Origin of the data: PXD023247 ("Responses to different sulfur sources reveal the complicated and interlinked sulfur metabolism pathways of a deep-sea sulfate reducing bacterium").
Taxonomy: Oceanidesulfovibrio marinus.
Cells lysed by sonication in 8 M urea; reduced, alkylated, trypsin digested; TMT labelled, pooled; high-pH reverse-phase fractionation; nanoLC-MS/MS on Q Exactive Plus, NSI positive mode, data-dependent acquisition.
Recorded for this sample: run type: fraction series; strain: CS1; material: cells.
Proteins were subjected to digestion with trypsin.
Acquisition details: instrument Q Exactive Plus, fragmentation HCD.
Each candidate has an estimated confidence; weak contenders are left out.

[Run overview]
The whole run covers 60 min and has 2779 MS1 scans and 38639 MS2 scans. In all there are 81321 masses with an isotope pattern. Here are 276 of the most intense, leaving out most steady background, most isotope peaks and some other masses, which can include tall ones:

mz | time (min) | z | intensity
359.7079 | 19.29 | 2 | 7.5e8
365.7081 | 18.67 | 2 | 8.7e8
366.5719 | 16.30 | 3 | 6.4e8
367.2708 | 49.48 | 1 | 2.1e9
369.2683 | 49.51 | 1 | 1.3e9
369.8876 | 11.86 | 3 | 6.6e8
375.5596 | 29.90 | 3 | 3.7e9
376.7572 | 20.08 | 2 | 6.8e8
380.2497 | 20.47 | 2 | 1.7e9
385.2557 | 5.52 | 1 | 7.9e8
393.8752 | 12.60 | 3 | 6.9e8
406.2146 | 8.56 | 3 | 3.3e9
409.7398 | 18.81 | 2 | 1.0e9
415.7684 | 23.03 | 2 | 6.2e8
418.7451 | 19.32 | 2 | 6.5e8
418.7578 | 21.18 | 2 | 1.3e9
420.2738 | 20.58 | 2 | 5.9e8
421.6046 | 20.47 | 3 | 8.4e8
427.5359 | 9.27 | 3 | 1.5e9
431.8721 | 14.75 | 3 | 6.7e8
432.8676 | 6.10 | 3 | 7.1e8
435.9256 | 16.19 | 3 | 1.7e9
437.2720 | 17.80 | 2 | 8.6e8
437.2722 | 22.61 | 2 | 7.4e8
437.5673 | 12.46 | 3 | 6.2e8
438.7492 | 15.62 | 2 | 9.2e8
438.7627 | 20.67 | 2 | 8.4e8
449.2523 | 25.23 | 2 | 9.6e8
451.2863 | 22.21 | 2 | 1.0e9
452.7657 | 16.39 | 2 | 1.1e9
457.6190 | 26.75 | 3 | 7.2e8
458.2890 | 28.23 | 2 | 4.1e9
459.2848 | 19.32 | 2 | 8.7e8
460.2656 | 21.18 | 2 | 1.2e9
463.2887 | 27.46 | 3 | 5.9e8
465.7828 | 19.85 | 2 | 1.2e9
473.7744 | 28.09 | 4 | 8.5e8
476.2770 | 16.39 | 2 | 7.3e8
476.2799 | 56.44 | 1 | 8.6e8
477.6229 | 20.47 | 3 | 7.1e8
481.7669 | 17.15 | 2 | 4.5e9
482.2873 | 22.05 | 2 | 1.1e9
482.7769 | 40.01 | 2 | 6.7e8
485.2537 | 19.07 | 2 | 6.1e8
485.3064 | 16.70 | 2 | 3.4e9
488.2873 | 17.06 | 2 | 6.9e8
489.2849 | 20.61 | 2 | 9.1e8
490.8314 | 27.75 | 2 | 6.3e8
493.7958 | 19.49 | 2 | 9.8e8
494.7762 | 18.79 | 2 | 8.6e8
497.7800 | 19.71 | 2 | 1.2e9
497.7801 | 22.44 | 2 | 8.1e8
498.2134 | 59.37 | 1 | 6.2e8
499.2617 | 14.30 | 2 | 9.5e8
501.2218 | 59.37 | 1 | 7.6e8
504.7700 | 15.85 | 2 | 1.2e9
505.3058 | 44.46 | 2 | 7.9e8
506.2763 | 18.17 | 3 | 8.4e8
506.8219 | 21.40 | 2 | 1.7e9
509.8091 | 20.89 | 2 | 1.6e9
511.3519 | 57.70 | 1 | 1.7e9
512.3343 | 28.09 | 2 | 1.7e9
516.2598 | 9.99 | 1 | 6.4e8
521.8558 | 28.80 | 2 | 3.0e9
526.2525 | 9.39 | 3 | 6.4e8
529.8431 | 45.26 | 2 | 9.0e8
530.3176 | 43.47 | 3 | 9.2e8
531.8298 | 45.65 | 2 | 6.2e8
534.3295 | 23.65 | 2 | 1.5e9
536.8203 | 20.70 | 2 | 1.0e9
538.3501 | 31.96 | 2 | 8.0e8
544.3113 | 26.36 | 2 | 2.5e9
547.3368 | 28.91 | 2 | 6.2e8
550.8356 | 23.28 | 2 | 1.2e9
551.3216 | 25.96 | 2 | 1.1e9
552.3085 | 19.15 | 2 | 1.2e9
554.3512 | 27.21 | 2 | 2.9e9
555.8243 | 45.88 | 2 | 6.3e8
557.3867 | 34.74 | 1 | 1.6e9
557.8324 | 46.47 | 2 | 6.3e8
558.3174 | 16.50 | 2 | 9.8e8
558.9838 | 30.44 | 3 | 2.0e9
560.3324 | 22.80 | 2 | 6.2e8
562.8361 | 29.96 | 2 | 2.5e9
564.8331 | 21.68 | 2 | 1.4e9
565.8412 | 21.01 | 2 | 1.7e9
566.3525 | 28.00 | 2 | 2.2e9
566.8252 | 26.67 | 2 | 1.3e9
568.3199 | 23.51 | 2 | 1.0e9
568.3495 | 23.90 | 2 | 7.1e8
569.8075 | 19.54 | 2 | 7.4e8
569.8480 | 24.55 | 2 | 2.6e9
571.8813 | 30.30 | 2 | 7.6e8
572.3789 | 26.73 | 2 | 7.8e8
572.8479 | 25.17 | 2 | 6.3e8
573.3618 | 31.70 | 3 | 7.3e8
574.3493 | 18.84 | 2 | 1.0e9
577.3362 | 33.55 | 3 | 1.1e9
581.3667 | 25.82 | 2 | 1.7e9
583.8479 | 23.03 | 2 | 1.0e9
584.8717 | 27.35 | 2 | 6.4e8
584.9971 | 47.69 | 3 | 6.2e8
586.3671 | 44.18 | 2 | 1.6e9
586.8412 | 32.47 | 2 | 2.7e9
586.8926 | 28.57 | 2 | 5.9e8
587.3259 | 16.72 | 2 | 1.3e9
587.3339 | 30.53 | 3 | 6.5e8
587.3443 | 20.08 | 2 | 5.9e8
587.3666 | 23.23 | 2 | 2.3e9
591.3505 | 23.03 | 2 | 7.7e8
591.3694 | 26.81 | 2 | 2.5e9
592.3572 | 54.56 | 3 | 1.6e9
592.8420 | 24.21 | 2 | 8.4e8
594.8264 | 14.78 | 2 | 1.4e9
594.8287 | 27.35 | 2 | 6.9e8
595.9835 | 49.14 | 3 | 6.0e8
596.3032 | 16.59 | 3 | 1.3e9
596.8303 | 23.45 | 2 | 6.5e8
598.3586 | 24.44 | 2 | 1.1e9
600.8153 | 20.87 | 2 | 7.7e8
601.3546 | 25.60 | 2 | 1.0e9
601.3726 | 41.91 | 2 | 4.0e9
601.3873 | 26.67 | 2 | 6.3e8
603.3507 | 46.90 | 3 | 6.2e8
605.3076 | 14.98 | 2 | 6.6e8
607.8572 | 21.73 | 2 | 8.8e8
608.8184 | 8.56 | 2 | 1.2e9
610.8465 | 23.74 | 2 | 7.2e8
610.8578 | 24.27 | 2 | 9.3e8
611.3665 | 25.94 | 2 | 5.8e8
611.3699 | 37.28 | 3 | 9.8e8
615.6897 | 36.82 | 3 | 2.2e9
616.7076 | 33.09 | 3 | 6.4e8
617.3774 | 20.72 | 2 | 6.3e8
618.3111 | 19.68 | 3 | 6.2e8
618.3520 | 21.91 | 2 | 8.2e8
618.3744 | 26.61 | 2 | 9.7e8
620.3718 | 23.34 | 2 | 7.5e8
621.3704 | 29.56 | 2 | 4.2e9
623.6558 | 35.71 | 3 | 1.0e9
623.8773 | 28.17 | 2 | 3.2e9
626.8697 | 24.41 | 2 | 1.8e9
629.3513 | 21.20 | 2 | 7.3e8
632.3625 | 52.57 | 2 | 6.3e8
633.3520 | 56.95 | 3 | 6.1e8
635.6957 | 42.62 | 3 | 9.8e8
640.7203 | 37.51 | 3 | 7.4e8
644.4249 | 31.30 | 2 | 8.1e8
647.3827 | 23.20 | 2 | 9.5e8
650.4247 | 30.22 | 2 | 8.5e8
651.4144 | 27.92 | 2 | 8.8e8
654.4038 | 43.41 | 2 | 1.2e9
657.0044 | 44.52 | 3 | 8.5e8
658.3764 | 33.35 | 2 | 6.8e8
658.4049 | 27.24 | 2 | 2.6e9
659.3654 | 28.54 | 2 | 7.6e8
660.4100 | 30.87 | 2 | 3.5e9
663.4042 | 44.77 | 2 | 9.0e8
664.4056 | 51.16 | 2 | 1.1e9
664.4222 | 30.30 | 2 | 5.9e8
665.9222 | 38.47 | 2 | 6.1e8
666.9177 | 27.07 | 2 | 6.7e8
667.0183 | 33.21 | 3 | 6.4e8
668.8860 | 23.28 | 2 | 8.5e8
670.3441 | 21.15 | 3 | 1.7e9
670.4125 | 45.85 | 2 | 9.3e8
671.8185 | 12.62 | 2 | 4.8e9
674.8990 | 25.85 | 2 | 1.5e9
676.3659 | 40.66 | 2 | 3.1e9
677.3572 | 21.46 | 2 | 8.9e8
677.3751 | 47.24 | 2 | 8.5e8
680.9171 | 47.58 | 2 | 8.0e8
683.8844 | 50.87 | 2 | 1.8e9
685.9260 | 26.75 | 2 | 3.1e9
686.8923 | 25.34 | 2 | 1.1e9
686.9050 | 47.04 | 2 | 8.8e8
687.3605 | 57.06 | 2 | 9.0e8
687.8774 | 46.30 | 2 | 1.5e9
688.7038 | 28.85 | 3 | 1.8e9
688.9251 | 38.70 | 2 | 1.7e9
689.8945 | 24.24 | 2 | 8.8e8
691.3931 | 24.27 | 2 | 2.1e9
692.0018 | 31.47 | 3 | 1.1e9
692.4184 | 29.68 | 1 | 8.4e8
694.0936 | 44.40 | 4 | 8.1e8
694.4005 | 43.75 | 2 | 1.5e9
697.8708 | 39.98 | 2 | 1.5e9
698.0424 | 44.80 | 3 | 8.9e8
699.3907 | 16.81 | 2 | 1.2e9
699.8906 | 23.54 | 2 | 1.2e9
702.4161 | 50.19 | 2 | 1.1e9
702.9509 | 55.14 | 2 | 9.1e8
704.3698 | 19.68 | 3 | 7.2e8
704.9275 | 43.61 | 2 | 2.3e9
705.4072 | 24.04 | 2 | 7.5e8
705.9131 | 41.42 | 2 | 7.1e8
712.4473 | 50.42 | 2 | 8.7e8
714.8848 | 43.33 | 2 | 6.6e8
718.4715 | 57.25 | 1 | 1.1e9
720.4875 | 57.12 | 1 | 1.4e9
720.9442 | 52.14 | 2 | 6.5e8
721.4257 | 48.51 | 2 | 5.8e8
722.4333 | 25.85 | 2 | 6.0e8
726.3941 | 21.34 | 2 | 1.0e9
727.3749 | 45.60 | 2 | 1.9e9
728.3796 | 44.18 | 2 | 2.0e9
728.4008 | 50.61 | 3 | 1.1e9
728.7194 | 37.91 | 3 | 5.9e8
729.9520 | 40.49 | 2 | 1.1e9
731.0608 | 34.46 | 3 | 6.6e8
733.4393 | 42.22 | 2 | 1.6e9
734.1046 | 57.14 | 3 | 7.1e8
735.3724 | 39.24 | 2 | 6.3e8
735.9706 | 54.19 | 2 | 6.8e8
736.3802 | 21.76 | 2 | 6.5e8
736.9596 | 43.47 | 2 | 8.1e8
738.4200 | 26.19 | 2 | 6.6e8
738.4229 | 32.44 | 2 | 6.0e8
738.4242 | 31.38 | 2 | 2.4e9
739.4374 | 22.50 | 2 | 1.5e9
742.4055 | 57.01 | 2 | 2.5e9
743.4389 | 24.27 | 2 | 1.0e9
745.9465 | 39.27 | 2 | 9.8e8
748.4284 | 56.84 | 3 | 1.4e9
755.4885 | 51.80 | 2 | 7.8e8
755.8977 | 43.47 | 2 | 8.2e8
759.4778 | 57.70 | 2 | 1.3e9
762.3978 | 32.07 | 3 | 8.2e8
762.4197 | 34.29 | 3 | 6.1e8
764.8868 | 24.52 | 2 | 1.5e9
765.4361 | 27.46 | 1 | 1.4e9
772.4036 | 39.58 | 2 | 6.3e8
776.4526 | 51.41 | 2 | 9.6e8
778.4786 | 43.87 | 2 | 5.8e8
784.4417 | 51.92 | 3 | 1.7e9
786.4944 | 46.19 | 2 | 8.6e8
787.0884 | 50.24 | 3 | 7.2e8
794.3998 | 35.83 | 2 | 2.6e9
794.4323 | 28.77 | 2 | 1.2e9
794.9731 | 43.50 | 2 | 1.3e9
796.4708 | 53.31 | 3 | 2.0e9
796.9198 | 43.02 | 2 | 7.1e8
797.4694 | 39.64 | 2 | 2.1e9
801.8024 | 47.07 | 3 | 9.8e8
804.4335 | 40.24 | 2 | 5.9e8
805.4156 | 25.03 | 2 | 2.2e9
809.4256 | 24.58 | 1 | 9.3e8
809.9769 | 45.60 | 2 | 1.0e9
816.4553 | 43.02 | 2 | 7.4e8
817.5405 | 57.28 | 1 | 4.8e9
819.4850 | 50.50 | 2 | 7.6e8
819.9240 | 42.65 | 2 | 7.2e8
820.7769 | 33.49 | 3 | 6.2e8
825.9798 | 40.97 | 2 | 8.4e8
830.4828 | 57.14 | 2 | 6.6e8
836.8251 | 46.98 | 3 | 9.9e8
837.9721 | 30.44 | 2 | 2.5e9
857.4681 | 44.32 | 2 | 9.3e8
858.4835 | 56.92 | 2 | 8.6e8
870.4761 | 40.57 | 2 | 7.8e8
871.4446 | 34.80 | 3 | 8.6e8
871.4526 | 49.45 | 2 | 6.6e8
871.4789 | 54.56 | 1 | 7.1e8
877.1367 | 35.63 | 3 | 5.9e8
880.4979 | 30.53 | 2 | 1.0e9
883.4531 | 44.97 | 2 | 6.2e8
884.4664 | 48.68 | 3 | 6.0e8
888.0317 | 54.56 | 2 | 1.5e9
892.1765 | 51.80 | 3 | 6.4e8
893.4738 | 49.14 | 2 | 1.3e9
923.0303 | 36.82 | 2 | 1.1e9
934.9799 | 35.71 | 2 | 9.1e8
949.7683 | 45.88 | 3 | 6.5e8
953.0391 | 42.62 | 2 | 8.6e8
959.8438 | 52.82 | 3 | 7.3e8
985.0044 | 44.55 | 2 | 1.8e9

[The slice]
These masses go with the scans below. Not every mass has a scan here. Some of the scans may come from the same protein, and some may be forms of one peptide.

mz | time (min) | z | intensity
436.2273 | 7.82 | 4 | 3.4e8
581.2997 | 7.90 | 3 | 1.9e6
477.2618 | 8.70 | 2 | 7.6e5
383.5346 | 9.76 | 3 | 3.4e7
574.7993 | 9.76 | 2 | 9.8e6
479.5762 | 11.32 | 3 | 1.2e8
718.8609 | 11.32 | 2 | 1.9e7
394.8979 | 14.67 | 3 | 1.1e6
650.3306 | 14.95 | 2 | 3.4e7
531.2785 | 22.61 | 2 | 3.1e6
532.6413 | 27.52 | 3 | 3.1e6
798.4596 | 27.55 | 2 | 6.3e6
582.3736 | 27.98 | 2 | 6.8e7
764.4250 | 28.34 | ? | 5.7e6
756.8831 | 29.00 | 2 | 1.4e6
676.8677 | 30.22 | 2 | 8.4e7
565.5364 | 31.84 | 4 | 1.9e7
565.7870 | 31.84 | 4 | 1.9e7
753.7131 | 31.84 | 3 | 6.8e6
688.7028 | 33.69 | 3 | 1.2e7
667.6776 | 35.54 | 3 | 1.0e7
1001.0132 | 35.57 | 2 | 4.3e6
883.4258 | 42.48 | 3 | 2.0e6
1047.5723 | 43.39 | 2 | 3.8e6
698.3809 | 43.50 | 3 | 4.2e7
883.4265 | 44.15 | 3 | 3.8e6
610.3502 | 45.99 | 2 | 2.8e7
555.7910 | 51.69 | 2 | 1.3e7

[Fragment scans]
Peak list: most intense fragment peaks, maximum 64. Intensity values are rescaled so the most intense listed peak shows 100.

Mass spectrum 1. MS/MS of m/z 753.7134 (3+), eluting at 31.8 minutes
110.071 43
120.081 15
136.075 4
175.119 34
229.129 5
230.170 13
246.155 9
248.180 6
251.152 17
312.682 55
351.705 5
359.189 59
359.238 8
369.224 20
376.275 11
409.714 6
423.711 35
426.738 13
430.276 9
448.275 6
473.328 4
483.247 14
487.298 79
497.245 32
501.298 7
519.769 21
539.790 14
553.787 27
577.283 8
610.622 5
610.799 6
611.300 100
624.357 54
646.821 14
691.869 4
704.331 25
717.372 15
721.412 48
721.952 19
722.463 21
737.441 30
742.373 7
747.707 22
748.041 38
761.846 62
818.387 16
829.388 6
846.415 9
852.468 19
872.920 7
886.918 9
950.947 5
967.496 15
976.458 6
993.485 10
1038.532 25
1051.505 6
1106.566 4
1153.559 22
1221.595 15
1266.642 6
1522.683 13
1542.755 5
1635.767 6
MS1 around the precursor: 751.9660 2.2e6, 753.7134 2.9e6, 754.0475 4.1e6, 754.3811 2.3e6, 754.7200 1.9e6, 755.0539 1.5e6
Assigned peaks: 611.300 b8++, 487.298 y5+, 761.846 b11++, 359.189 b4++, 312.682 y6++, 624.357 y6+, 110.071 Imm-H, 748.041 p-NH3+++, 423.711 b5++, 175.119 y1+, 497.245 b6++, 737.441 y7+, 553.787 b7++, 1038.532 y10+, 704.331 b10++, 1153.559 y11+, 747.707 p-H2O+++, 519.769 y10++, 369.224 y7++, 852.468 y8+, 251.152 b2++, 818.387 b12++, 717.372 b4+, 967.496 y9+, 120.081 Imm-F, 1221.595 b8+, 646.821 b9++, 230.170 intact tag, 426.738 y8++, 1522.683 b11+, 993.485 b6+, 886.918 b13++, 246.155 y2+, 430.276 y4+, 846.415 b5+, 577.283 y11++, 359.238 y3+, 501.298 b2+, 829.388 y15++, 976.458 b6-NH3+, 1635.767 b12+, 1266.642 y12+, 950.947 b15++, 1542.755 y14+, 229.129 y2-NH3+, 1106.566 b7+
Putative peptide: [+229.1629]-RDTDEFLDADDLHGAIAR (near certain, 99%)

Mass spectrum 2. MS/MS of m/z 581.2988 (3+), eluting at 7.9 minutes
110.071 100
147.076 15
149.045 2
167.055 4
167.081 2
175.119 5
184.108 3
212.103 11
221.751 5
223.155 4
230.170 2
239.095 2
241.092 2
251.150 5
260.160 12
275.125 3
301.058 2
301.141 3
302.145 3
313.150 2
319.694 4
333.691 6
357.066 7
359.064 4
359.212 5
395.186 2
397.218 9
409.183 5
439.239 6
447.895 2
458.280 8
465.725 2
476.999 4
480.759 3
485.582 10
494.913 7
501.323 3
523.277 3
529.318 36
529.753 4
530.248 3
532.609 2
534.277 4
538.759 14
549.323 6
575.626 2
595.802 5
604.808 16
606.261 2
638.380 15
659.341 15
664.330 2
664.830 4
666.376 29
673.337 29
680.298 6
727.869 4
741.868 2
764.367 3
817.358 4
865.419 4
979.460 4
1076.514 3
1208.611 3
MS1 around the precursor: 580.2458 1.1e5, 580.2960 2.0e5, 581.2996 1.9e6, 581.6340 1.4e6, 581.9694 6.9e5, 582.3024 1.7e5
Assigned peaks: 110.071 Imm-H, 529.318 b3+, 673.337 b10++, 666.376 b4+, 604.808 b9++, 147.076 y1+, 638.380 a4+, 538.759 y9++, 260.160 y2+, 212.103 PN internal, 397.218 y3+, 458.280 b2+, 439.239 b6++, 333.691 b4++, 680.298 PNTTEH internal, 251.150 HI internal, 595.802 b9-H2O++, 359.212 b1+, 534.277 y4+, 223.155 HI-CO internal, 664.830 b10-NH3++, 865.419 y7+, 529.753 y9-H2O++, 979.460 y8+, 184.108 PN-CO internal, 530.248 y9-NH3++, 764.367 y6+, 480.759 b7-H2O++, 275.125 HH internal, 1076.514 y9+, 1208.611 b9+, 501.323 a3+, 230.170 intact tag, 575.626 p-NH3+++, 313.150 PNT internal, 741.868 b11++, 664.330 b10-H2O++
Putative peptide: [+229.1629]-EVAHPNTTEHHIQ (near certain, 99%)

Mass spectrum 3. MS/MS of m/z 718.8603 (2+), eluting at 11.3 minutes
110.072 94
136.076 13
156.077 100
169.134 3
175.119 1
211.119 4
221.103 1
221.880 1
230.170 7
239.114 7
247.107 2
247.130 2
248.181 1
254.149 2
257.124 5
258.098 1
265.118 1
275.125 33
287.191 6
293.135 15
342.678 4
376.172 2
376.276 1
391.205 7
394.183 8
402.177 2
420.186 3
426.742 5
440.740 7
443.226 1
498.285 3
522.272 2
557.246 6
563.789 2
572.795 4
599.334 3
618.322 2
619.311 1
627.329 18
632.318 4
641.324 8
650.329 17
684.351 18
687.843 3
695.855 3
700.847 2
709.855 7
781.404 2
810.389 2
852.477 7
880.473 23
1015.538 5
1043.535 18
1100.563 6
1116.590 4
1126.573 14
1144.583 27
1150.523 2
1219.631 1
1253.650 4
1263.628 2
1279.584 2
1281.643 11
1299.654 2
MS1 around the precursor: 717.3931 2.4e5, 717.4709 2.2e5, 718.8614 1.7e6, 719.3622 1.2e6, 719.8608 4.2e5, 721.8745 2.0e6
Assigned peaks: 156.077 y1+, 110.072 Imm-H, 275.125 y2-H2O+, 1144.583 b9+, 880.473 b7+, 1043.535 b8+, 627.329 b4+, 684.351 b5+, 293.135 y2+, 1126.573 b9-H2O+, 136.076 Imm-Y, 1281.643 b10+, 641.324 b10++, 394.183 y3+, 230.170 intact tag, 239.114 TH internal, 852.477 a7+, 709.855 p-H2O++, 287.191 b1+, 557.246 y4+, 1015.538 a8+, 632.318 b10-H2O++, 1116.590 a9+, 211.119 TH-CO internal, 1253.650 a10+, 498.285 b3+, 599.334 a4+, 810.389 y7+, 1150.523 y10+, 402.177 YTH internal, 376.172 y3-H2O+, 254.149 GPV internal, 1263.628 b10-H2O+, 247.107 YT-H2O internal, 781.404 b6+, 265.118 YT internal, 221.103 TH-H2O internal
Putative peptide: [+229.1629]-GPNEGPVYTHH (near certain, 99%)

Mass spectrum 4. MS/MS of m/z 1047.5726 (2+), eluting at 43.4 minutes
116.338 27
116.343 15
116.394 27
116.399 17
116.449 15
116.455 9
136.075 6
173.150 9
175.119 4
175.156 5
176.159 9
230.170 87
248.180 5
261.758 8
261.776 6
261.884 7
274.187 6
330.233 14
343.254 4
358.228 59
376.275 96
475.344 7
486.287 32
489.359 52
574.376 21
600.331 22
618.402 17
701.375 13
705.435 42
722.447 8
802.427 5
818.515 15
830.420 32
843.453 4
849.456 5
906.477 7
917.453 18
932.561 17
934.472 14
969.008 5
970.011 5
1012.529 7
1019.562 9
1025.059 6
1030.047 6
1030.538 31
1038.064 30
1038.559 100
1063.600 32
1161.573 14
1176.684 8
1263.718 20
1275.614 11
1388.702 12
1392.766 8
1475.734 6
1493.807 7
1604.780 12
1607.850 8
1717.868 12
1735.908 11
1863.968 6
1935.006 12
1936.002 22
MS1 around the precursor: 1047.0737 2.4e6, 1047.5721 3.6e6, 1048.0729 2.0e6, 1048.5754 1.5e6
Assigned peaks: 1038.559 p-NH3++, 376.275 y1+, 230.170 intact tag, 358.228 b1+, 489.359 y2+, 705.435 y4+, 486.287 b2+, 1063.600 y7+, 830.420 b5+, 1030.538 b7+, 1038.064 p-H2O++, 600.331 b3+, 1263.718 y9+, 917.453 b6+, 618.402 y3+, 932.561 y6+, 818.515 y5+, 330.233 a1+, 1161.573 b8+, 701.375 b4+, 1604.780 b12+, 1388.702 b10+, 1717.868 b13+, 1275.614 b9+, 1735.908 y13+, 1392.766 y10+, 1176.684 y8+, 1607.850 y12+, 1493.807 y11+, 1012.529 b7-H2O+, 1475.734 b11+, 802.427 a5+
Putative peptide: [+229.1629]-QQNTESIMNLSELK[+229.1629] picked at isotope +1 (near certain, 99%)

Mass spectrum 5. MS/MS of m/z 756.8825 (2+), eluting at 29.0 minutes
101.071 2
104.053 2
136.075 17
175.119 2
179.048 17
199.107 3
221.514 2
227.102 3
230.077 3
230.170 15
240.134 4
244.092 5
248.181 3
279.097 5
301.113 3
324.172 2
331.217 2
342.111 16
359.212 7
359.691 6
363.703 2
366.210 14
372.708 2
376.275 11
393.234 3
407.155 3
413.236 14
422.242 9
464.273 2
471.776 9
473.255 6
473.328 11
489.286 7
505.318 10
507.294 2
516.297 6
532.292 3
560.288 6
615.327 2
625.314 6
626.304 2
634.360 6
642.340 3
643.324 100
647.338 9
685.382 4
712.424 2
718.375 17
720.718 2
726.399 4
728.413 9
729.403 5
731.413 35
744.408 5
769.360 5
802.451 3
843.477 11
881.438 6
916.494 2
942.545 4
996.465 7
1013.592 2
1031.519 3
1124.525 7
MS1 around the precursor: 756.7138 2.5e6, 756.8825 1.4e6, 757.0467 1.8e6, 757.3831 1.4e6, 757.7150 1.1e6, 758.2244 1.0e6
Assigned peaks: 179.048 y1+, 136.075 Imm-Y, 342.111 y2+, 230.170 intact tag, 843.477 b7+, 489.286 b3+, 769.360 y7+, 744.408 b6+, 726.399 b6-H2O+, 942.545 b8+, 331.217 b1+
Putative peptide: [+229.1629]-TSAPGTVVASAYC[+57.0215] (near certain, 99%)

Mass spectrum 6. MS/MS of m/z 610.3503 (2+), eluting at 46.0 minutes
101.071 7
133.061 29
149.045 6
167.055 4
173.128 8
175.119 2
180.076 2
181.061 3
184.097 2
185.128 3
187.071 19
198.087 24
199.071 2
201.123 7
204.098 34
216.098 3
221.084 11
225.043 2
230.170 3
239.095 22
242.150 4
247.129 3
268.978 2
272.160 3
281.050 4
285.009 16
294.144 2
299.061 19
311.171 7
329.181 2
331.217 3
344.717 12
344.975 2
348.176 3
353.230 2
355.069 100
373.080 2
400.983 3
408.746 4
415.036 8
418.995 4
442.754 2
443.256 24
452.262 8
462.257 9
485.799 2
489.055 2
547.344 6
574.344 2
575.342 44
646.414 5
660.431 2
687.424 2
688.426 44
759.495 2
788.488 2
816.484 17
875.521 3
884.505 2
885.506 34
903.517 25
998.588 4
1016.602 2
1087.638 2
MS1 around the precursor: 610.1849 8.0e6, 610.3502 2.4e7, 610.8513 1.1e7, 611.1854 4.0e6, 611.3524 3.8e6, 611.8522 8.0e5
Assigned peaks: 688.426 b4+, 575.342 b3+, 885.506 b6-H2O+, 204.098 y2+, 133.061 y1+, 903.517 b6+, 198.087 QS-H2O internal, 187.071 y2-NH3+, 816.484 b5+, 462.257 b2+, 173.128 SI-CO internal, 101.071 Imm-Q, 311.171 LQS-H2O internal, 201.123 SI internal, 547.344 a3+, 242.150 LQ internal, 998.588 b7-H2O+, 230.170 intact tag, 216.098 QS internal, 272.160 SIA internal, 185.128 IA internal, 875.521 a6+, 331.217 b1+, 329.181 LQS internal, 1016.602 b7+, 788.488 a5+, 660.431 a4+, 1087.638 b8+
Putative peptide: [+229.1629]-TMLLQSIAN (near certain, 99%)

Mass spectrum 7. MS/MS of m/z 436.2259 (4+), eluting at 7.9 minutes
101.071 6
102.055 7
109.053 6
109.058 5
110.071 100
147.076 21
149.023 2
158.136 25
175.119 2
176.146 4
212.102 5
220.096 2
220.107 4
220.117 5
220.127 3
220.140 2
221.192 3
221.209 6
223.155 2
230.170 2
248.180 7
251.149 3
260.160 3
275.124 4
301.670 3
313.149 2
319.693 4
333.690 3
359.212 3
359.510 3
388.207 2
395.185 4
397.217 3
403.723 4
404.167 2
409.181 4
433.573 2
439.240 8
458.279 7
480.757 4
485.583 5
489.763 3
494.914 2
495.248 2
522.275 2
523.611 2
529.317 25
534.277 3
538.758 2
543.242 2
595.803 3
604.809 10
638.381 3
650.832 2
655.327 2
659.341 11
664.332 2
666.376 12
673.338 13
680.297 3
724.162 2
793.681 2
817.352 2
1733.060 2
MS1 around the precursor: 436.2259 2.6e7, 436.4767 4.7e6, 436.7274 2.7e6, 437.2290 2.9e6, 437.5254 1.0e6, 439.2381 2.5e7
Same neutral mass as scan 2, at another charge and at about the same time. The peaks in common include that scan's b6++, b9++, b10++, y1+, y2+, y3+, y4+ and y9++.
Assigned peaks: 110.071 Imm-H, 529.317 b3+, 147.076 y1+, 673.338 b10++, 666.376 b4+, 604.809 b9++, 439.240 b6++, 102.055 Imm-E, 458.279 b2+, 101.071 Imm-Q, 212.102 PN internal, 480.757 b7-H2O++, 275.124 HH internal, 595.803 b9-H2O++, 397.217 y3+, 260.160 y2+, 333.690 b4++, 359.212 b1+, 534.277 y4+, 680.297 PNTTEH internal, 359.510 y9+++, 251.149 HI internal, 638.381 a4+, 489.763 b7++, 223.155 HI-CO internal, 495.248 b11+++ 13C, 538.758 y9++, 313.149 PNT internal, 404.167 EHH internal, 543.242 PNTTE internal, 388.207 HHI internal, 664.332 b10-H2O++, 494.914 b11+++, 230.170 intact tag
Putative peptide: [+229.1629]-EVAHPNTTEHHIQ (near certain, 99%)

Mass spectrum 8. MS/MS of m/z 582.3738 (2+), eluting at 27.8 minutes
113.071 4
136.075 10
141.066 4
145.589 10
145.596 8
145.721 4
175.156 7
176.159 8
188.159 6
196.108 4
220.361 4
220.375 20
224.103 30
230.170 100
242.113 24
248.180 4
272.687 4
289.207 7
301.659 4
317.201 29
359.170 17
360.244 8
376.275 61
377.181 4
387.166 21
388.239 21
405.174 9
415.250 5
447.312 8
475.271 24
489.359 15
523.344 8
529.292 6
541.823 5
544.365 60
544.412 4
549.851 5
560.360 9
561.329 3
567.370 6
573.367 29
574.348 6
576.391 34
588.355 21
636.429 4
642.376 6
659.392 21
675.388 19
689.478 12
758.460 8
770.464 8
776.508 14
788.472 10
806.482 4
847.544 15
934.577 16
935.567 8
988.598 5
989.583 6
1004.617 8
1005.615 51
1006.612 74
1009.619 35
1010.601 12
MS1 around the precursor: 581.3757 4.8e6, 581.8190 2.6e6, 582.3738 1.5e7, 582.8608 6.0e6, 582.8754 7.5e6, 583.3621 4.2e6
Assigned peaks: 230.170 intact tag, 376.275 y1+, 576.391 y3+, 317.201 b1+, 573.367 p-H2O++, 475.271 b3+, 588.355 b4+, 388.239 b2+, 675.388 b5+, 847.544 y6+, 489.359 y2+, 776.508 y5+, 689.478 y4+, 788.472 b6+, 560.360 a4+, 360.244 a2+, 770.464 b6-H2O+, 289.207 a1+
Putative peptide: [+229.1629]-SASISLK[+229.1629] (near certain, 99%)

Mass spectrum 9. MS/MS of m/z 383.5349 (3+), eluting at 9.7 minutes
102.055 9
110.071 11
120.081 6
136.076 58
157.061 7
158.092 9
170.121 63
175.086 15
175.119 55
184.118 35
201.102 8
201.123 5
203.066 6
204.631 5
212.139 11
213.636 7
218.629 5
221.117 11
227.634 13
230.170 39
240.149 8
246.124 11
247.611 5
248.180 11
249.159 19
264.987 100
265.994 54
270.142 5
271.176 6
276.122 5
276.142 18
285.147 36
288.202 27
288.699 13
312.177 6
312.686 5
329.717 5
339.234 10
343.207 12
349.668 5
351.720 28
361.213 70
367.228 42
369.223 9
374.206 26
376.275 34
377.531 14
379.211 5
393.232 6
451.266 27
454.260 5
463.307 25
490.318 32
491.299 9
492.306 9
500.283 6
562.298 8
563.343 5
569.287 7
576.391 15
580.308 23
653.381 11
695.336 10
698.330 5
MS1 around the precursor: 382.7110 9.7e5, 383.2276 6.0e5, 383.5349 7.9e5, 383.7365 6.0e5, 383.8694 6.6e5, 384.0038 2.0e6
Assigned peaks: 136.076 Imm-Y, 175.119 y1+, 367.228 b1+, 230.170 intact tag, 285.147 b3++, 184.118 b1++, 451.266 y3+, 288.202 y2+, 580.308 y4+, 276.142 b3-H2O++, 377.531 p-H2O+++, 227.634 b2++, 110.071 Imm-H, 695.336 y5+, 339.234 a1+, 158.092 y1-NH3+, 102.055 Imm-E, 562.298 y4-H2O+, 569.287 b3+, 271.176 y2-NH3+, 218.629 b2-H2O++, 698.330 b4+, 454.260 b2+, 349.668 b4++
Putative peptide: [+229.1629]-HSDEYLR (near certain, 99%)

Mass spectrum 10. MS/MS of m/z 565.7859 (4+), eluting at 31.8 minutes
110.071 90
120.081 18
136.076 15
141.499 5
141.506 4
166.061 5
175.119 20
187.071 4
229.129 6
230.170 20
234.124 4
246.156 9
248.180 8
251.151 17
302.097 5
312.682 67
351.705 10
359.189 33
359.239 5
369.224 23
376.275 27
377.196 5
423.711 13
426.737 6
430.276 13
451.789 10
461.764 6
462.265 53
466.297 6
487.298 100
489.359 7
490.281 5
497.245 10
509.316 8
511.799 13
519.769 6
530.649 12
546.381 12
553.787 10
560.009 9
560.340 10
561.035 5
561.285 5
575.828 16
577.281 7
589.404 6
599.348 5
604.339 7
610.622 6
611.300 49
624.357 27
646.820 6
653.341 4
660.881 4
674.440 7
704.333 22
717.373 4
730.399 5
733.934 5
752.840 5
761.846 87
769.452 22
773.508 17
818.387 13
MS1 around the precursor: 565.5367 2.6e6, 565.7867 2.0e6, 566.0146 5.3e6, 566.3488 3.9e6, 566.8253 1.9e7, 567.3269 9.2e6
Assigned peaks: 487.298 y5+, 110.071 Imm-H, 761.846 b11++, 312.682 y6++, 611.300 b8++, 359.189 b4++, 624.357 y6+, 369.224 y7++, 704.333 b10++, 175.119 y1+, 230.170 intact tag, 120.081 Imm-F, 251.151 b2++, 423.711 b5++, 430.276 y4+, 818.387 b12++, 553.787 b7++, 497.245 b6++, 246.156 y2+, 577.281 y11++, 610.622 b14+++, 426.737 y8++, 646.820 b9++, 229.129 y2-NH3+, 519.769 y10++, 302.097 DAD internal, 561.035 p-H2O++++, 359.239 y3+, 752.840 b11-H2O++, 561.285 p-H2O++++ 13C, 717.373 b4+, 187.071 DA internal
Putative peptide: [+229.1629]-RDTDEFLDADDLHGAIAR picked at isotope +1 (near certain, 99%)

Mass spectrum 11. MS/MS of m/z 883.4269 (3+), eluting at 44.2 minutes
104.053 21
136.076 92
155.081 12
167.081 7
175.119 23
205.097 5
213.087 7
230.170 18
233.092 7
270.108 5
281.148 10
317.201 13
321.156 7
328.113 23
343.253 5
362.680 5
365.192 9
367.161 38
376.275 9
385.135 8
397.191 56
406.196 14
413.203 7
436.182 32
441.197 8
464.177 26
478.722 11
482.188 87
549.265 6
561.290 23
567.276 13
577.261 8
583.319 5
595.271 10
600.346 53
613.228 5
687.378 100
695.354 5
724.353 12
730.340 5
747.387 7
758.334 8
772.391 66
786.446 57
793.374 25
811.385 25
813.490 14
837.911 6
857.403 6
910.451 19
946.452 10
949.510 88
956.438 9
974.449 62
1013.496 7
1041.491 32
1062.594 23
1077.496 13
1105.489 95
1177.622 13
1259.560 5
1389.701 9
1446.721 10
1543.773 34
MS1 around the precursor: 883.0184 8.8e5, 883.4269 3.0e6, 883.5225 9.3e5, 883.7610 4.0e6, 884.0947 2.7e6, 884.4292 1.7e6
Assigned peaks: 687.378 y6+, 1105.489 b7+, 136.076 Imm-Y, 949.510 y8+, 482.188 PGPDD internal, 772.391 y14++, 974.449 b6+, 786.446 y7+, 600.346 y5+, 367.161 PGPD internal, 1543.773 y14+, 1041.491 b7-CH4SO+, 811.385 b5+, 793.374 b5-H2O+, 561.290 b3+, 1062.594 y9+, 328.113 PDD internal, 175.119 y1+, 104.053 Imm-M, 910.451 b6-CH4SO+, 230.170 intact tag, 1077.496 a7+, 317.201 b1+, 1177.622 y10+, 155.081 PG internal, 724.353 b4+, 595.271 PGPDDI internal, 1446.721 y13+, 946.452 a6+, 956.438 b6-H2O+, 1389.701 y12+, 385.135 GPDD internal, 441.197 PDDI internal, 747.387 b5-CH4SO+, 213.087 PD internal, 837.911 y15++, 270.108 GPD internal, 583.319 y5-NH3+, 695.354 y12++, 1259.560 b9+
Putative peptide: [+229.1629]-SPM[+15.9949]YSYMPGPDDIYVSPSQIR (near certain, 99%)

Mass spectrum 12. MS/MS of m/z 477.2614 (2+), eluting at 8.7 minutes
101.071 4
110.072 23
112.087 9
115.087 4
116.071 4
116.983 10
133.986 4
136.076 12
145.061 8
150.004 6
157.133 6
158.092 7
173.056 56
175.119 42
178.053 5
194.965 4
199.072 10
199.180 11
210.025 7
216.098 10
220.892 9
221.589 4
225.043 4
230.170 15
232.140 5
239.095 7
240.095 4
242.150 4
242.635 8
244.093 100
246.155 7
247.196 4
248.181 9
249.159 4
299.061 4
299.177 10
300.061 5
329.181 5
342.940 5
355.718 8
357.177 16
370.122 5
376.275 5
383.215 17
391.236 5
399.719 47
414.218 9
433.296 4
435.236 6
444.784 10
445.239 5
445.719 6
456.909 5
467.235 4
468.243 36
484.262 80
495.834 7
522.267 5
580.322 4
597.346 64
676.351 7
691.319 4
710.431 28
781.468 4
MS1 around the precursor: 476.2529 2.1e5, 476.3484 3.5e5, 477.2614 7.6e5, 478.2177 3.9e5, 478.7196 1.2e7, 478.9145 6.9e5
Assigned peaks: 244.093 b3+, 484.262 y4+, 597.346 y5+, 173.056 b2+, 175.119 y1+, 710.431 y6+, 110.072 Imm-H, 383.215 y3+, 357.177 b4+, 216.098 a3+, 299.177 y5++, 112.087 Imm-R-NH3, 355.718 y6++, 242.635 y4++, 145.061 a2+, 246.155 y2+, 158.092 y1-NH3+, 391.236 y7++, 329.181 a4+, 242.150 GAL internal, 467.235 y4-NH3+, 580.322 y5-NH3+, 781.468 y7+
Putative peptide: DGALITHAR (near certain, 99%)

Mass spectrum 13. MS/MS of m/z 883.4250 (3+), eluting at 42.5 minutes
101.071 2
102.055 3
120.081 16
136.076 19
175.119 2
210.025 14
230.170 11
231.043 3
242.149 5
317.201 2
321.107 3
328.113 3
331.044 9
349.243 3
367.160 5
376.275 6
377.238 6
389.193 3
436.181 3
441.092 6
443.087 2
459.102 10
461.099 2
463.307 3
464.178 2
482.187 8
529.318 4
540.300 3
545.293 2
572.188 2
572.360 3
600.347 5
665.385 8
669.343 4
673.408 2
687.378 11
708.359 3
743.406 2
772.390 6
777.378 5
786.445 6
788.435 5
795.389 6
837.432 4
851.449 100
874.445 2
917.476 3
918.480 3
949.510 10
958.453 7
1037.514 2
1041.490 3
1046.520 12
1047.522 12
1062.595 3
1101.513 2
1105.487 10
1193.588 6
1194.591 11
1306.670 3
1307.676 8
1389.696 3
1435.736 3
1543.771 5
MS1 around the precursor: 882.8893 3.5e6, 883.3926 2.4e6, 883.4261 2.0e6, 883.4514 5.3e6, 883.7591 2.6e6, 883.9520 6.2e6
The same precursor as scan 11, but 2 min earlier. A modification may sit on another residue here, which would move the fragments between the two sites. Shared peaks include that scan's y5+, y6+, y7+, y8+, y9+, y12+, y14+ and y14++.
Assigned peaks: 136.076 Imm-Y, 687.378 y6+, 230.170 intact tag, 1105.487 b7+, 949.510 y8+, 482.187 PGPDD internal, 958.453 b6+, 786.445 y7+, 772.390 y14++, 795.389 b5+, 600.347 y5+, 1543.771 y14+, 367.160 PGPD internal, 777.378 b5-H2O+, 1041.490 b7-CH4SO+, 708.359 b4+, 328.113 PDD internal, 1389.696 y12+, 1062.595 y9+, 101.071 Imm-Q, 175.119 y1+, 545.293 b3+, 317.201 b1+
Putative peptide: [+229.1629]-SPMYSYM[+15.9949]PGPDDIYVSPSQIR (near certain, 99%)
Probable co-eluting peptide: [+229.1629]-FYEM[+15.9949]LGDMASK[+229.1629] [z=2] - 376.275 y1+, 463.307 y2+, 540.300 b2+, 665.385 y4+, 669.343 b3+, 837.432 y6+, 1101.513 b7+

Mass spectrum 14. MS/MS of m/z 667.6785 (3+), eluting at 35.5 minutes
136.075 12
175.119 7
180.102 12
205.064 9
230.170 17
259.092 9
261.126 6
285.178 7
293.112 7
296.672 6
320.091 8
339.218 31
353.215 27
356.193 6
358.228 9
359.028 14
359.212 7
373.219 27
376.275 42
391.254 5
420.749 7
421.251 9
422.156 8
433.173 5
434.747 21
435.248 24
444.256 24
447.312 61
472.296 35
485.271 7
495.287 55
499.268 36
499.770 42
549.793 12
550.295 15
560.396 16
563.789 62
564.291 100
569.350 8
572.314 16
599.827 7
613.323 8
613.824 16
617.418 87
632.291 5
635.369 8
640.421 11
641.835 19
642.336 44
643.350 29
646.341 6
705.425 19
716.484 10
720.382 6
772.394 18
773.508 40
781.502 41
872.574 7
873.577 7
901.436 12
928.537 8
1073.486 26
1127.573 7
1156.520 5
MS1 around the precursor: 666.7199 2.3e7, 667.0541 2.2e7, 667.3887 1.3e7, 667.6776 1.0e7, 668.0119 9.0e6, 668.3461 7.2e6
Assigned peaks: 781.502 b5+, 472.296 b2+, 643.350 y6+, 373.219 y3+, 1073.486 y10+, 444.256 y4+, 772.394 y7+, 230.170 intact tag, 572.314 y5+, 901.436 y8+, 569.350 b3+, 320.091 M[+15.9949]GD internal, 928.537 b6+, 175.119 y1+, 359.212 b1+, 356.193 y3-NH3+, 646.341 p-CH4SO+++, 433.173 LM[+15.9949]GD internal, 1156.520 y11-CH4SO+
Putative peptide: [+229.1629]-ELPVLM[+15.9949]GDEEAQAPTR (near certain, 99%)
Probable co-eluting peptide: [+229.1629]-QHPLYEEVGVGLAK[+229.1629] [z=3] - 376.275 y1+, 447.312 y2+, 495.287 b2+, 560.396 y3+, 617.418 y4+, 705.425 b4+, 716.484 y5+, 773.508 y6+, 872.574 y7+

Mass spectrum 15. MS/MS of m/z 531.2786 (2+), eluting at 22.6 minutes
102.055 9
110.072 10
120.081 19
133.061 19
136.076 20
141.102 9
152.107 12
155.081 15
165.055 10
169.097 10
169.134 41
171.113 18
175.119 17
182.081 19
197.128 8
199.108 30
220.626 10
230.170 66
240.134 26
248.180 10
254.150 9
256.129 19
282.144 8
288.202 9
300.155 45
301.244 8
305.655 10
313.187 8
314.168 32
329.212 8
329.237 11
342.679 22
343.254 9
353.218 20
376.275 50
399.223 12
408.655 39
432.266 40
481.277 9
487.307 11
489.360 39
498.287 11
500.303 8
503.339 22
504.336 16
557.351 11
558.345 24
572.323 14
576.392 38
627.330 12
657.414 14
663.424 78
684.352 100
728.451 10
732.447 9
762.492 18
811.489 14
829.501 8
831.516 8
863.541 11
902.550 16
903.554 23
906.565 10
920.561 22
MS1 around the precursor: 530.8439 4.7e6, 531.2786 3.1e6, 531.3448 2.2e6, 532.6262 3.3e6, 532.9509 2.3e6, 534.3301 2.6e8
Compared with scan 3, this peptide measures about 375.16 Da lighter. Shared peaks include that scan's b3+, b4+ and b5+. Moved by the same mass: that scan's y4+ to 182.081 (y1+ here).
Assigned peaks: 684.352 b5+, 230.170 intact tag, 136.076 Imm-Y, 182.081 y1+, 627.330 b4+, 498.287 b3+, 102.055 Imm-E
Putative peptide: [+229.1629]-GPNEGPVY (likely, 70%)

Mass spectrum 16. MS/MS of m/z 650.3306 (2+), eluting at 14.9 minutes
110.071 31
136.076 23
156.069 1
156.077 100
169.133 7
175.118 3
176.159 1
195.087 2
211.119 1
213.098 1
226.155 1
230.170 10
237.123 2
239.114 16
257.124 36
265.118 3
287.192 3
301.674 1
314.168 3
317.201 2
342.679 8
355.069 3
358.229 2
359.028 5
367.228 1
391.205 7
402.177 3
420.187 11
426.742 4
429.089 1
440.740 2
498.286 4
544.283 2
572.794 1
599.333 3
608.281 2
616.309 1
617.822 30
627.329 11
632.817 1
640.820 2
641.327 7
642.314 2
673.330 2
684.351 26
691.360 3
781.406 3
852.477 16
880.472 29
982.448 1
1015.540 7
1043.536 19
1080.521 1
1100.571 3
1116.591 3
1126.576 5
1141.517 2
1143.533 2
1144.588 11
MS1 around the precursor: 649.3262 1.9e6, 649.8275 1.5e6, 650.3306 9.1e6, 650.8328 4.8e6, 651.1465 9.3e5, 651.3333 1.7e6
Compared with scan 3, this peptide measures about 137.06 Da lighter. Recurring here: scan 3's b3+, b4+, b5+, b6+, b7+, b8+, b9+ and y1+. Moved by the same mass: that scan's y3+ to 257.124 (y2+ here), y4+ to 420.187 (y3+ here), y7+ to 673.330 (y6+ here).
Assigned peaks: 156.077 y1+, 257.124 y2+, 110.071 Imm-H, 880.472 b7+, 684.351 b5+, 136.076 Imm-Y, 1043.536 b8+, 239.114 y2-H2O+, 852.477 a7+, 627.329 b4+, 420.187 y3+, 1144.588 b9+, 230.170 intact tag, 1015.540 a8+, 641.327 p-H2O++, 1126.576 b9-H2O+, 498.286 b3+, 287.192 b1+, 265.118 YT internal, 402.177 y3-H2O+, 781.406 b6+, 599.333 a4+, 1116.591 a9+, 673.330 y6+, 237.123 YT-CO internal, 616.309 y5+
Putative peptide: [+229.1629]-GPNEGPVYTH (near certain, 99%)

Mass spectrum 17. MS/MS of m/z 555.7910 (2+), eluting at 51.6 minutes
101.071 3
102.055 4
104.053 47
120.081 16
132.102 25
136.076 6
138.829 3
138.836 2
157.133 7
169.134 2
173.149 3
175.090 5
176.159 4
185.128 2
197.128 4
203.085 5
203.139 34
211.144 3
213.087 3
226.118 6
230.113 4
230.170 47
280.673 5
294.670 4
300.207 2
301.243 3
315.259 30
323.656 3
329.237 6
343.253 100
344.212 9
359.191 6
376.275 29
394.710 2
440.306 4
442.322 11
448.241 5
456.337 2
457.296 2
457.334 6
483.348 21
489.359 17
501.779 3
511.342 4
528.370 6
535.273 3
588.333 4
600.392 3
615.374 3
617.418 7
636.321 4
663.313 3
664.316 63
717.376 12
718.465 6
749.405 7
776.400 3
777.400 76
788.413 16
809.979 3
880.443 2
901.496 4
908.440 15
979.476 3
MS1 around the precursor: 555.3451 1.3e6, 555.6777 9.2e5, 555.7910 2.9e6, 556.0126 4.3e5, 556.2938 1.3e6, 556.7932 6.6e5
Assigned peaks: 777.400 b5+, 664.316 b4+, 230.170 intact tag, 104.053 Imm-M, 203.139 y2+, 132.102 y1+, 908.440 b6+, 749.405 a5+, 448.241 b2+, 636.321 a4+, 102.055 Imm-E, 979.476 b7+, 535.273 b3+, 185.128 y2-H2O+, 880.443 a6+
Putative peptide: [+229.1629]-SMSELMAL (near certain, 98%)

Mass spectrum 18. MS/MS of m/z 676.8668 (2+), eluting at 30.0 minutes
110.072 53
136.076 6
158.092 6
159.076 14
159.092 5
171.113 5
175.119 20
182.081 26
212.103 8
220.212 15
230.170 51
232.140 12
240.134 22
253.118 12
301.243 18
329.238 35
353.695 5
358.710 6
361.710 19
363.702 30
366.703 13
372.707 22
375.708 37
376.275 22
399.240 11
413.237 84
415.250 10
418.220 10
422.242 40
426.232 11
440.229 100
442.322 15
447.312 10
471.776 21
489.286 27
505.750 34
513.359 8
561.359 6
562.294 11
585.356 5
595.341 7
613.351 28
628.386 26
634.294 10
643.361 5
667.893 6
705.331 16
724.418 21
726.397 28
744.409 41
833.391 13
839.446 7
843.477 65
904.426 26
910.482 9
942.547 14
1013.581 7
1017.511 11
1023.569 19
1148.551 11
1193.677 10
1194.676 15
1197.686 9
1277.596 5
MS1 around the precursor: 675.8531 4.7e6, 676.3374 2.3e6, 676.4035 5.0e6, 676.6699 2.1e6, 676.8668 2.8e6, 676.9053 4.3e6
Against scan 5, this peptide measures about 160.03 Da lighter. Shared peaks include that scan's b3+, b6+, b7+ and b8+. Shifted by that mass: that scan's y2+ to 182.081 (y1+ here).
Assigned peaks: 843.477 b7+, 230.170 intact tag, 744.409 b6+, 726.397 b6-H2O+, 489.286 b3+, 182.081 y1+, 942.547 b8+, 253.118 y2+, 1013.581 b9+, 136.076 Imm-Y, 643.361 b5+
Putative peptide: [+229.1629]-TSAPGTVVASAY (near certain, 99%)

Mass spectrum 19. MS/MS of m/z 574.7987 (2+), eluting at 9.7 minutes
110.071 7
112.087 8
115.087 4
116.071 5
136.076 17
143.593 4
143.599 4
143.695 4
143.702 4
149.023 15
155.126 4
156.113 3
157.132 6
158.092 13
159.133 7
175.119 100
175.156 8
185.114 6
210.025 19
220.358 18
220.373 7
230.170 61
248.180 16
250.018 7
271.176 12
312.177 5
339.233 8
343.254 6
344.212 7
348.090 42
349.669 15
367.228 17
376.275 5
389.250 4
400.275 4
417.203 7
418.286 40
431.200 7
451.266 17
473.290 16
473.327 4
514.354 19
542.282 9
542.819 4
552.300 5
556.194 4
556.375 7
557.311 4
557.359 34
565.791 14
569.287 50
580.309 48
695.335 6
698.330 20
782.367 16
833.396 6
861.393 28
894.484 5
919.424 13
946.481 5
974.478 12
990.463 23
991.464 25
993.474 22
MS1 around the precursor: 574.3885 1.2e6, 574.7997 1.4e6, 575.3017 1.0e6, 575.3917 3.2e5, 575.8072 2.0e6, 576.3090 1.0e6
Same neutral mass as scan 9, in a different charge state and at about the same time. Recurring here: scan 9's b1+, b3+, b4+, b4++, y1+, y3+, y4+ and y5+.
Assigned peaks: 175.119 y1+, 230.170 intact tag, 569.287 b3+, 580.309 y4+, 861.393 b5+, 698.330 b4+, 136.076 Imm-Y, 367.228 b1+, 451.266 y3+, 782.367 y6+, 349.669 b4++, 565.791 p-H2O++, 158.092 y1-NH3+, 271.176 y2-NH3+, 974.478 b6+, 339.233 a1+, 112.087 Imm-R-NH3, 431.200 b5++, 110.071 Imm-H, 833.396 a5+, 695.335 y5+, 946.481 a6+
Putative peptide: [+229.1629]-HSDEYLR (near certain, 99%)

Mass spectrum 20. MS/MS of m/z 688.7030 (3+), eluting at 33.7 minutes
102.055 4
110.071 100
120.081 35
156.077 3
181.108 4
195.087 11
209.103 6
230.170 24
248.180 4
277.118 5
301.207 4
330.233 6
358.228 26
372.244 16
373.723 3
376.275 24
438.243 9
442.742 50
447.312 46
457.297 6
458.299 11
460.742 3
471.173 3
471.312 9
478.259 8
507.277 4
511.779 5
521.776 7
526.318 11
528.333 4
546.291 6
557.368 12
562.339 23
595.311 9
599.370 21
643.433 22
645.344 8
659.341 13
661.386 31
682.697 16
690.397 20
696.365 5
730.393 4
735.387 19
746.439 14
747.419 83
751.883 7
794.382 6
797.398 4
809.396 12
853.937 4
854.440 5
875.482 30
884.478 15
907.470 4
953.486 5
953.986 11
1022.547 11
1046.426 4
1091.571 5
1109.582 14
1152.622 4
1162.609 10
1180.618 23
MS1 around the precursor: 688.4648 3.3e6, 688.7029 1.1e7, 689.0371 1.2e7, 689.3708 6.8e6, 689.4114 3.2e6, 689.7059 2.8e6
Assigned peaks: 110.071 Imm-H, 747.419 y5+, 442.742 y6++, 447.312 y2+, 120.081 Imm-F, 875.482 b6+, 358.228 b1+, 230.170 intact tag, 376.275 y1+, 1180.618 b9+, 562.339 y3+, 599.370 b4+, 690.397 y4+, 682.697 p-H2O+++, 884.478 y6+, 746.439 b5+, 1109.582 b8+, 659.341 b10++, 809.396 b13++, 195.087 HG internal, 1022.547 b7+, 1162.609 b9-H2O+, 595.311 y9++, 471.312 b2+, 478.259 y7++, 751.883 b12++, 521.776 y8++, 209.103 AH internal, 330.233 a1+, 1091.571 b8-H2O+, 854.440 y14++ 13C, 277.118 FE internal, 181.108 AH-CO internal, 102.055 Imm-E, 528.333 b3+, 1152.622 a9+, 797.398 y13++, 730.393 y5-NH3+, 853.937 y14++
Putative peptide: [+229.1629]-QIGAFEFSAHGQDAK[+229.1629] (near certain, 99%)

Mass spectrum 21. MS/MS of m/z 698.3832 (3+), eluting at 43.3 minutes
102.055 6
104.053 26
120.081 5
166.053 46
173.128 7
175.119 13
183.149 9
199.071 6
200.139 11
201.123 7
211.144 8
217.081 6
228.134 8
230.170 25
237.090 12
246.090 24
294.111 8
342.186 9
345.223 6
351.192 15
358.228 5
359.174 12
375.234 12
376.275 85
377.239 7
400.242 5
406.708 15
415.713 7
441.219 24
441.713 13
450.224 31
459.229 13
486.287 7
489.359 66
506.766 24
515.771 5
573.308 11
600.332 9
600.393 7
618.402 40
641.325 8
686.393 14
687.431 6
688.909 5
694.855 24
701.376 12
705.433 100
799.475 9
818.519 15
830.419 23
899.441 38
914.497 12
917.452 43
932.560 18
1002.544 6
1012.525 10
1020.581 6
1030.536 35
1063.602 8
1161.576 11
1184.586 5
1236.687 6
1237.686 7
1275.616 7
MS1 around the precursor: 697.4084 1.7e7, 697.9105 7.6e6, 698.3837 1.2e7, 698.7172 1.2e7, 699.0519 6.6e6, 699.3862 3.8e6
Assigned peaks: 705.433 y4+, 376.275 y1+, 489.359 y2+, 917.452 b6+, 618.402 y3+, 899.441 b6-H2O+, 1030.536 b7+, 104.053 Imm-M, 230.170 intact tag, 246.090 MN internal, 830.419 b5+, 932.560 y6+, 818.519 y5+, 701.376 b4+, 359.174 IMN internal, 1161.576 b8+, 200.139 NL-CO internal, 1012.525 b7-H2O+, 600.332 b3+, 228.134 NL internal, 1063.602 y7+, 1275.616 b9+, 201.123 SI internal, 173.128 SI-CO internal, 600.393 y3-H2O+, 486.287 b2+, 199.071 ES-H2O internal, 217.081 ES internal, 1002.544 a7+, 102.055 Imm-E, 358.228 b1+
Putative peptide: [+229.1629]-QQNTESIMNLSELK[+229.1629] (near certain, 99%)

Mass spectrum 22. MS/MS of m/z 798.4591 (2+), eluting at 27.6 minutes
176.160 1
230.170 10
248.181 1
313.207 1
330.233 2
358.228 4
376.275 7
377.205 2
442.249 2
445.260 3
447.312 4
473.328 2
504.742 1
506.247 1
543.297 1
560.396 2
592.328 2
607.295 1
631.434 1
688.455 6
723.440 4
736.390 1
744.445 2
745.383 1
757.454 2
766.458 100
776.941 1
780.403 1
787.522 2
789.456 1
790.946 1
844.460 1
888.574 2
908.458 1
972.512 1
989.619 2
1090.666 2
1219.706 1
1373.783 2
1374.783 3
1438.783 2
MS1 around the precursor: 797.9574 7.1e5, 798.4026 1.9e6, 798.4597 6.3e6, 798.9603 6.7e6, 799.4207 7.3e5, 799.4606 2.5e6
Assigned peaks: 766.458 p-CH4SO++, 230.170 intact tag, 376.275 y1+, 688.455 y5+, 447.312 y2+, 787.522 y6+, 560.396 y3+, 989.619 y8+, 442.249 b2-CH4SO+, 1090.666 y9+, 888.574 y7+, 377.205 b1+, 844.460 b6-CH4SO+, 1219.706 y10+, 506.247 b2+, 789.456 p-H2O++, 972.512 b8-CH4SO+, 908.458 b6+, 607.295 b3+, 631.434 y4+, 543.297 b3-CH4SO+
Putative peptide: [+229.1629]-M[+15.9949]ETTTVGALAK[+229.1629] (near certain, 99%)

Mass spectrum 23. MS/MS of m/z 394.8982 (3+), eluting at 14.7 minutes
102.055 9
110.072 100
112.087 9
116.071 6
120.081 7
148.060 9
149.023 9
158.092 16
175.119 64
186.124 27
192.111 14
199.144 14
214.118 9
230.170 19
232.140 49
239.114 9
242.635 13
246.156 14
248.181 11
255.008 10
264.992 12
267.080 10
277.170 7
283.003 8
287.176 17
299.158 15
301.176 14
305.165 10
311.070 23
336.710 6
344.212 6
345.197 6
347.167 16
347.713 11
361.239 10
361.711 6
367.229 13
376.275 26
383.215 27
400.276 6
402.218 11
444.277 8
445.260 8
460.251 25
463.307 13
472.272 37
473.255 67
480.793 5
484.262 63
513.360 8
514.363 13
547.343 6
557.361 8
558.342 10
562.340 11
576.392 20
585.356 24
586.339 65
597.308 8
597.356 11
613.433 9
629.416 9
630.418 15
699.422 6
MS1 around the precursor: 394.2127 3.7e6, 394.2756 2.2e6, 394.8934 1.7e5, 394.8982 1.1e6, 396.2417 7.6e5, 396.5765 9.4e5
Relative to scan 12, this peptide measures about 229.16 Da heavier. The peaks in common include that scan's y1+, y2+, y3+, y4+ and y4++. Moved by the same mass: scan 12's b2+ to 402.218, b3+ to 473.255, b4+ to 586.339.
Assigned peaks: 110.072 Imm-H, 473.255 b3+, 586.339 b4+, 175.119 y1+, 484.262 y4+, 383.215 y3+, 230.170 intact tag, 158.092 y1-NH3+, 192.111 y3++, 246.156 y2+, 242.635 y4++, 402.218 b2+, 558.342 a4+, 239.114 TH internal, 112.087 Imm-R-NH3, 445.260 a3+, 345.197 b1+, 699.422 b5+
Putative peptide: [+229.1629]-DGALITHAR (near certain, 99%)

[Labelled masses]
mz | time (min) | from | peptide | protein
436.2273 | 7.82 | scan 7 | [+229.1629]-EVAHPNTTEHHIQ | Neelaredoxin (A0A6P1ZET7)
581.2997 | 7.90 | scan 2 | [+229.1629]-EVAHPNTTEHHIQ | Neelaredoxin (A0A6P1ZET7)
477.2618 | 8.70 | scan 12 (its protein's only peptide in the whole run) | DGALITHAR | Uncharacterized protein (A0ABX6NFN8) (rests on one peptide)
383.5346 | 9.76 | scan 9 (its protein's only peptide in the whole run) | [+229.1629]-HSDEYLR | asnS (rests on one peptide)
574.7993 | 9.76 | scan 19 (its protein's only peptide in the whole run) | [+229.1629]-HSDEYLR | asnS (rests on one peptide)
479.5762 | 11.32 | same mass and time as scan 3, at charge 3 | [+229.1629]-GPNEGPVYTHH | Neelaredoxin (A0A6P1ZET7)
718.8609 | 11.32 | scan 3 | [+229.1629]-GPNEGPVYTHH | Neelaredoxin (A0A6P1ZET7)
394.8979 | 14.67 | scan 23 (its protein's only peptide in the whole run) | [+229.1629]-DGALITHAR | Uncharacterized protein (A0ABX6NFN8) (rests on one peptide)
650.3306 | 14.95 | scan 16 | [+229.1629]-GPNEGPVYTH | Neelaredoxin (A0A6P1ZET7)
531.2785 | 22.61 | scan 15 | [+229.1629]-GPNEGPVY (uncertain) | Neelaredoxin (A0A6P1ZET7), if the peptide is right
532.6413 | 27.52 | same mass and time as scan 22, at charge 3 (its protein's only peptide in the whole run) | [+229.1629]-M[+15.9949]ETTTVGALAK[+229.1629] | HEAT repeat domain-containing protein (A0A6P1ZER3) (rests on one peptide)
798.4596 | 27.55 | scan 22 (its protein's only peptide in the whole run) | [+229.1629]-M[+15.9949]ETTTVGALAK[+229.1629] | HEAT repeat domain-containing protein (A0A6P1ZER3) (rests on one peptide)
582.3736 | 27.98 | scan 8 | [+229.1629]-SASISLK[+229.1629] | Neelaredoxin (A0A6P1ZET7)
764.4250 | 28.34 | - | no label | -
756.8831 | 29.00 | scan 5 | [+229.1629]-TSAPGTVVASAYC[+57.0215] | Neelaredoxin (A0A6P1ZET7)
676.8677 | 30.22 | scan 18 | [+229.1629]-TSAPGTVVASAY | Neelaredoxin (A0A6P1ZET7)
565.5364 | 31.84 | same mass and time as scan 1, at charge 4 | [+229.1629]-RDTDEFLDADDLHGAIAR | tolQ
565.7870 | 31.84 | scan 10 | [+229.1629]-RDTDEFLDADDLHGAIAR picked at isotope +1 | tolQ
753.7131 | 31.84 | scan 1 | [+229.1629]-RDTDEFLDADDLHGAIAR | tolQ
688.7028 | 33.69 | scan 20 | [+229.1629]-QIGAFEFSAHGQDAK[+229.1629] | Neelaredoxin (A0A6P1ZET7)
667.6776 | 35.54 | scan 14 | [+229.1629]-ELPVLM[+15.9949]GDEEAQAPTR | tolQ
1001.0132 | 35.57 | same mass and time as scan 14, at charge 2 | [+229.1629]-ELPVLM[+15.9949]GDEEAQAPTR | tolQ
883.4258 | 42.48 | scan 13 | [+229.1629]-SPMYSYM[+15.9949]PGPDDIYVSPSQIR | rho
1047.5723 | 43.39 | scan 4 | [+229.1629]-QQNTESIMNLSELK[+229.1629] picked at isotope +1 | rho
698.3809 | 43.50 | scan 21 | [+229.1629]-QQNTESIMNLSELK[+229.1629] | rho
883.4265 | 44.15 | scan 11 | [+229.1629]-SPM[+15.9949]YSYMPGPDDIYVSPSQIR | rho
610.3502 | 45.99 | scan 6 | [+229.1629]-TMLLQSIAN | rho
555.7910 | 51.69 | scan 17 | [+229.1629]-SMSELMAL | rho

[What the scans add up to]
- Scans 1, 10 and 14: 2 peptides of Protein TolQ (tolQ, A0A6P1ZJJ5). These scans cover residues 50-67 and 218-233 of its 243 residues.
- Scans 2, 3, 5, 7, 8, 16, 18 and 20: 7 peptides of Neelaredoxin (DQK91_14115, A0A6P1ZET7). These scans cover residues 42-54, 70-95, 103-115 and 124-130 of its 130 residues. Scan 15 may belong here too.
- Scans 4, 6, 11, 13, 17 and 21: 4 peptides of Transcription termination factor Rho (rho, A0A6P1ZIF2). These scans cover residues 11-24, 27-34, 84-104 and 199-207 of its 432 residues.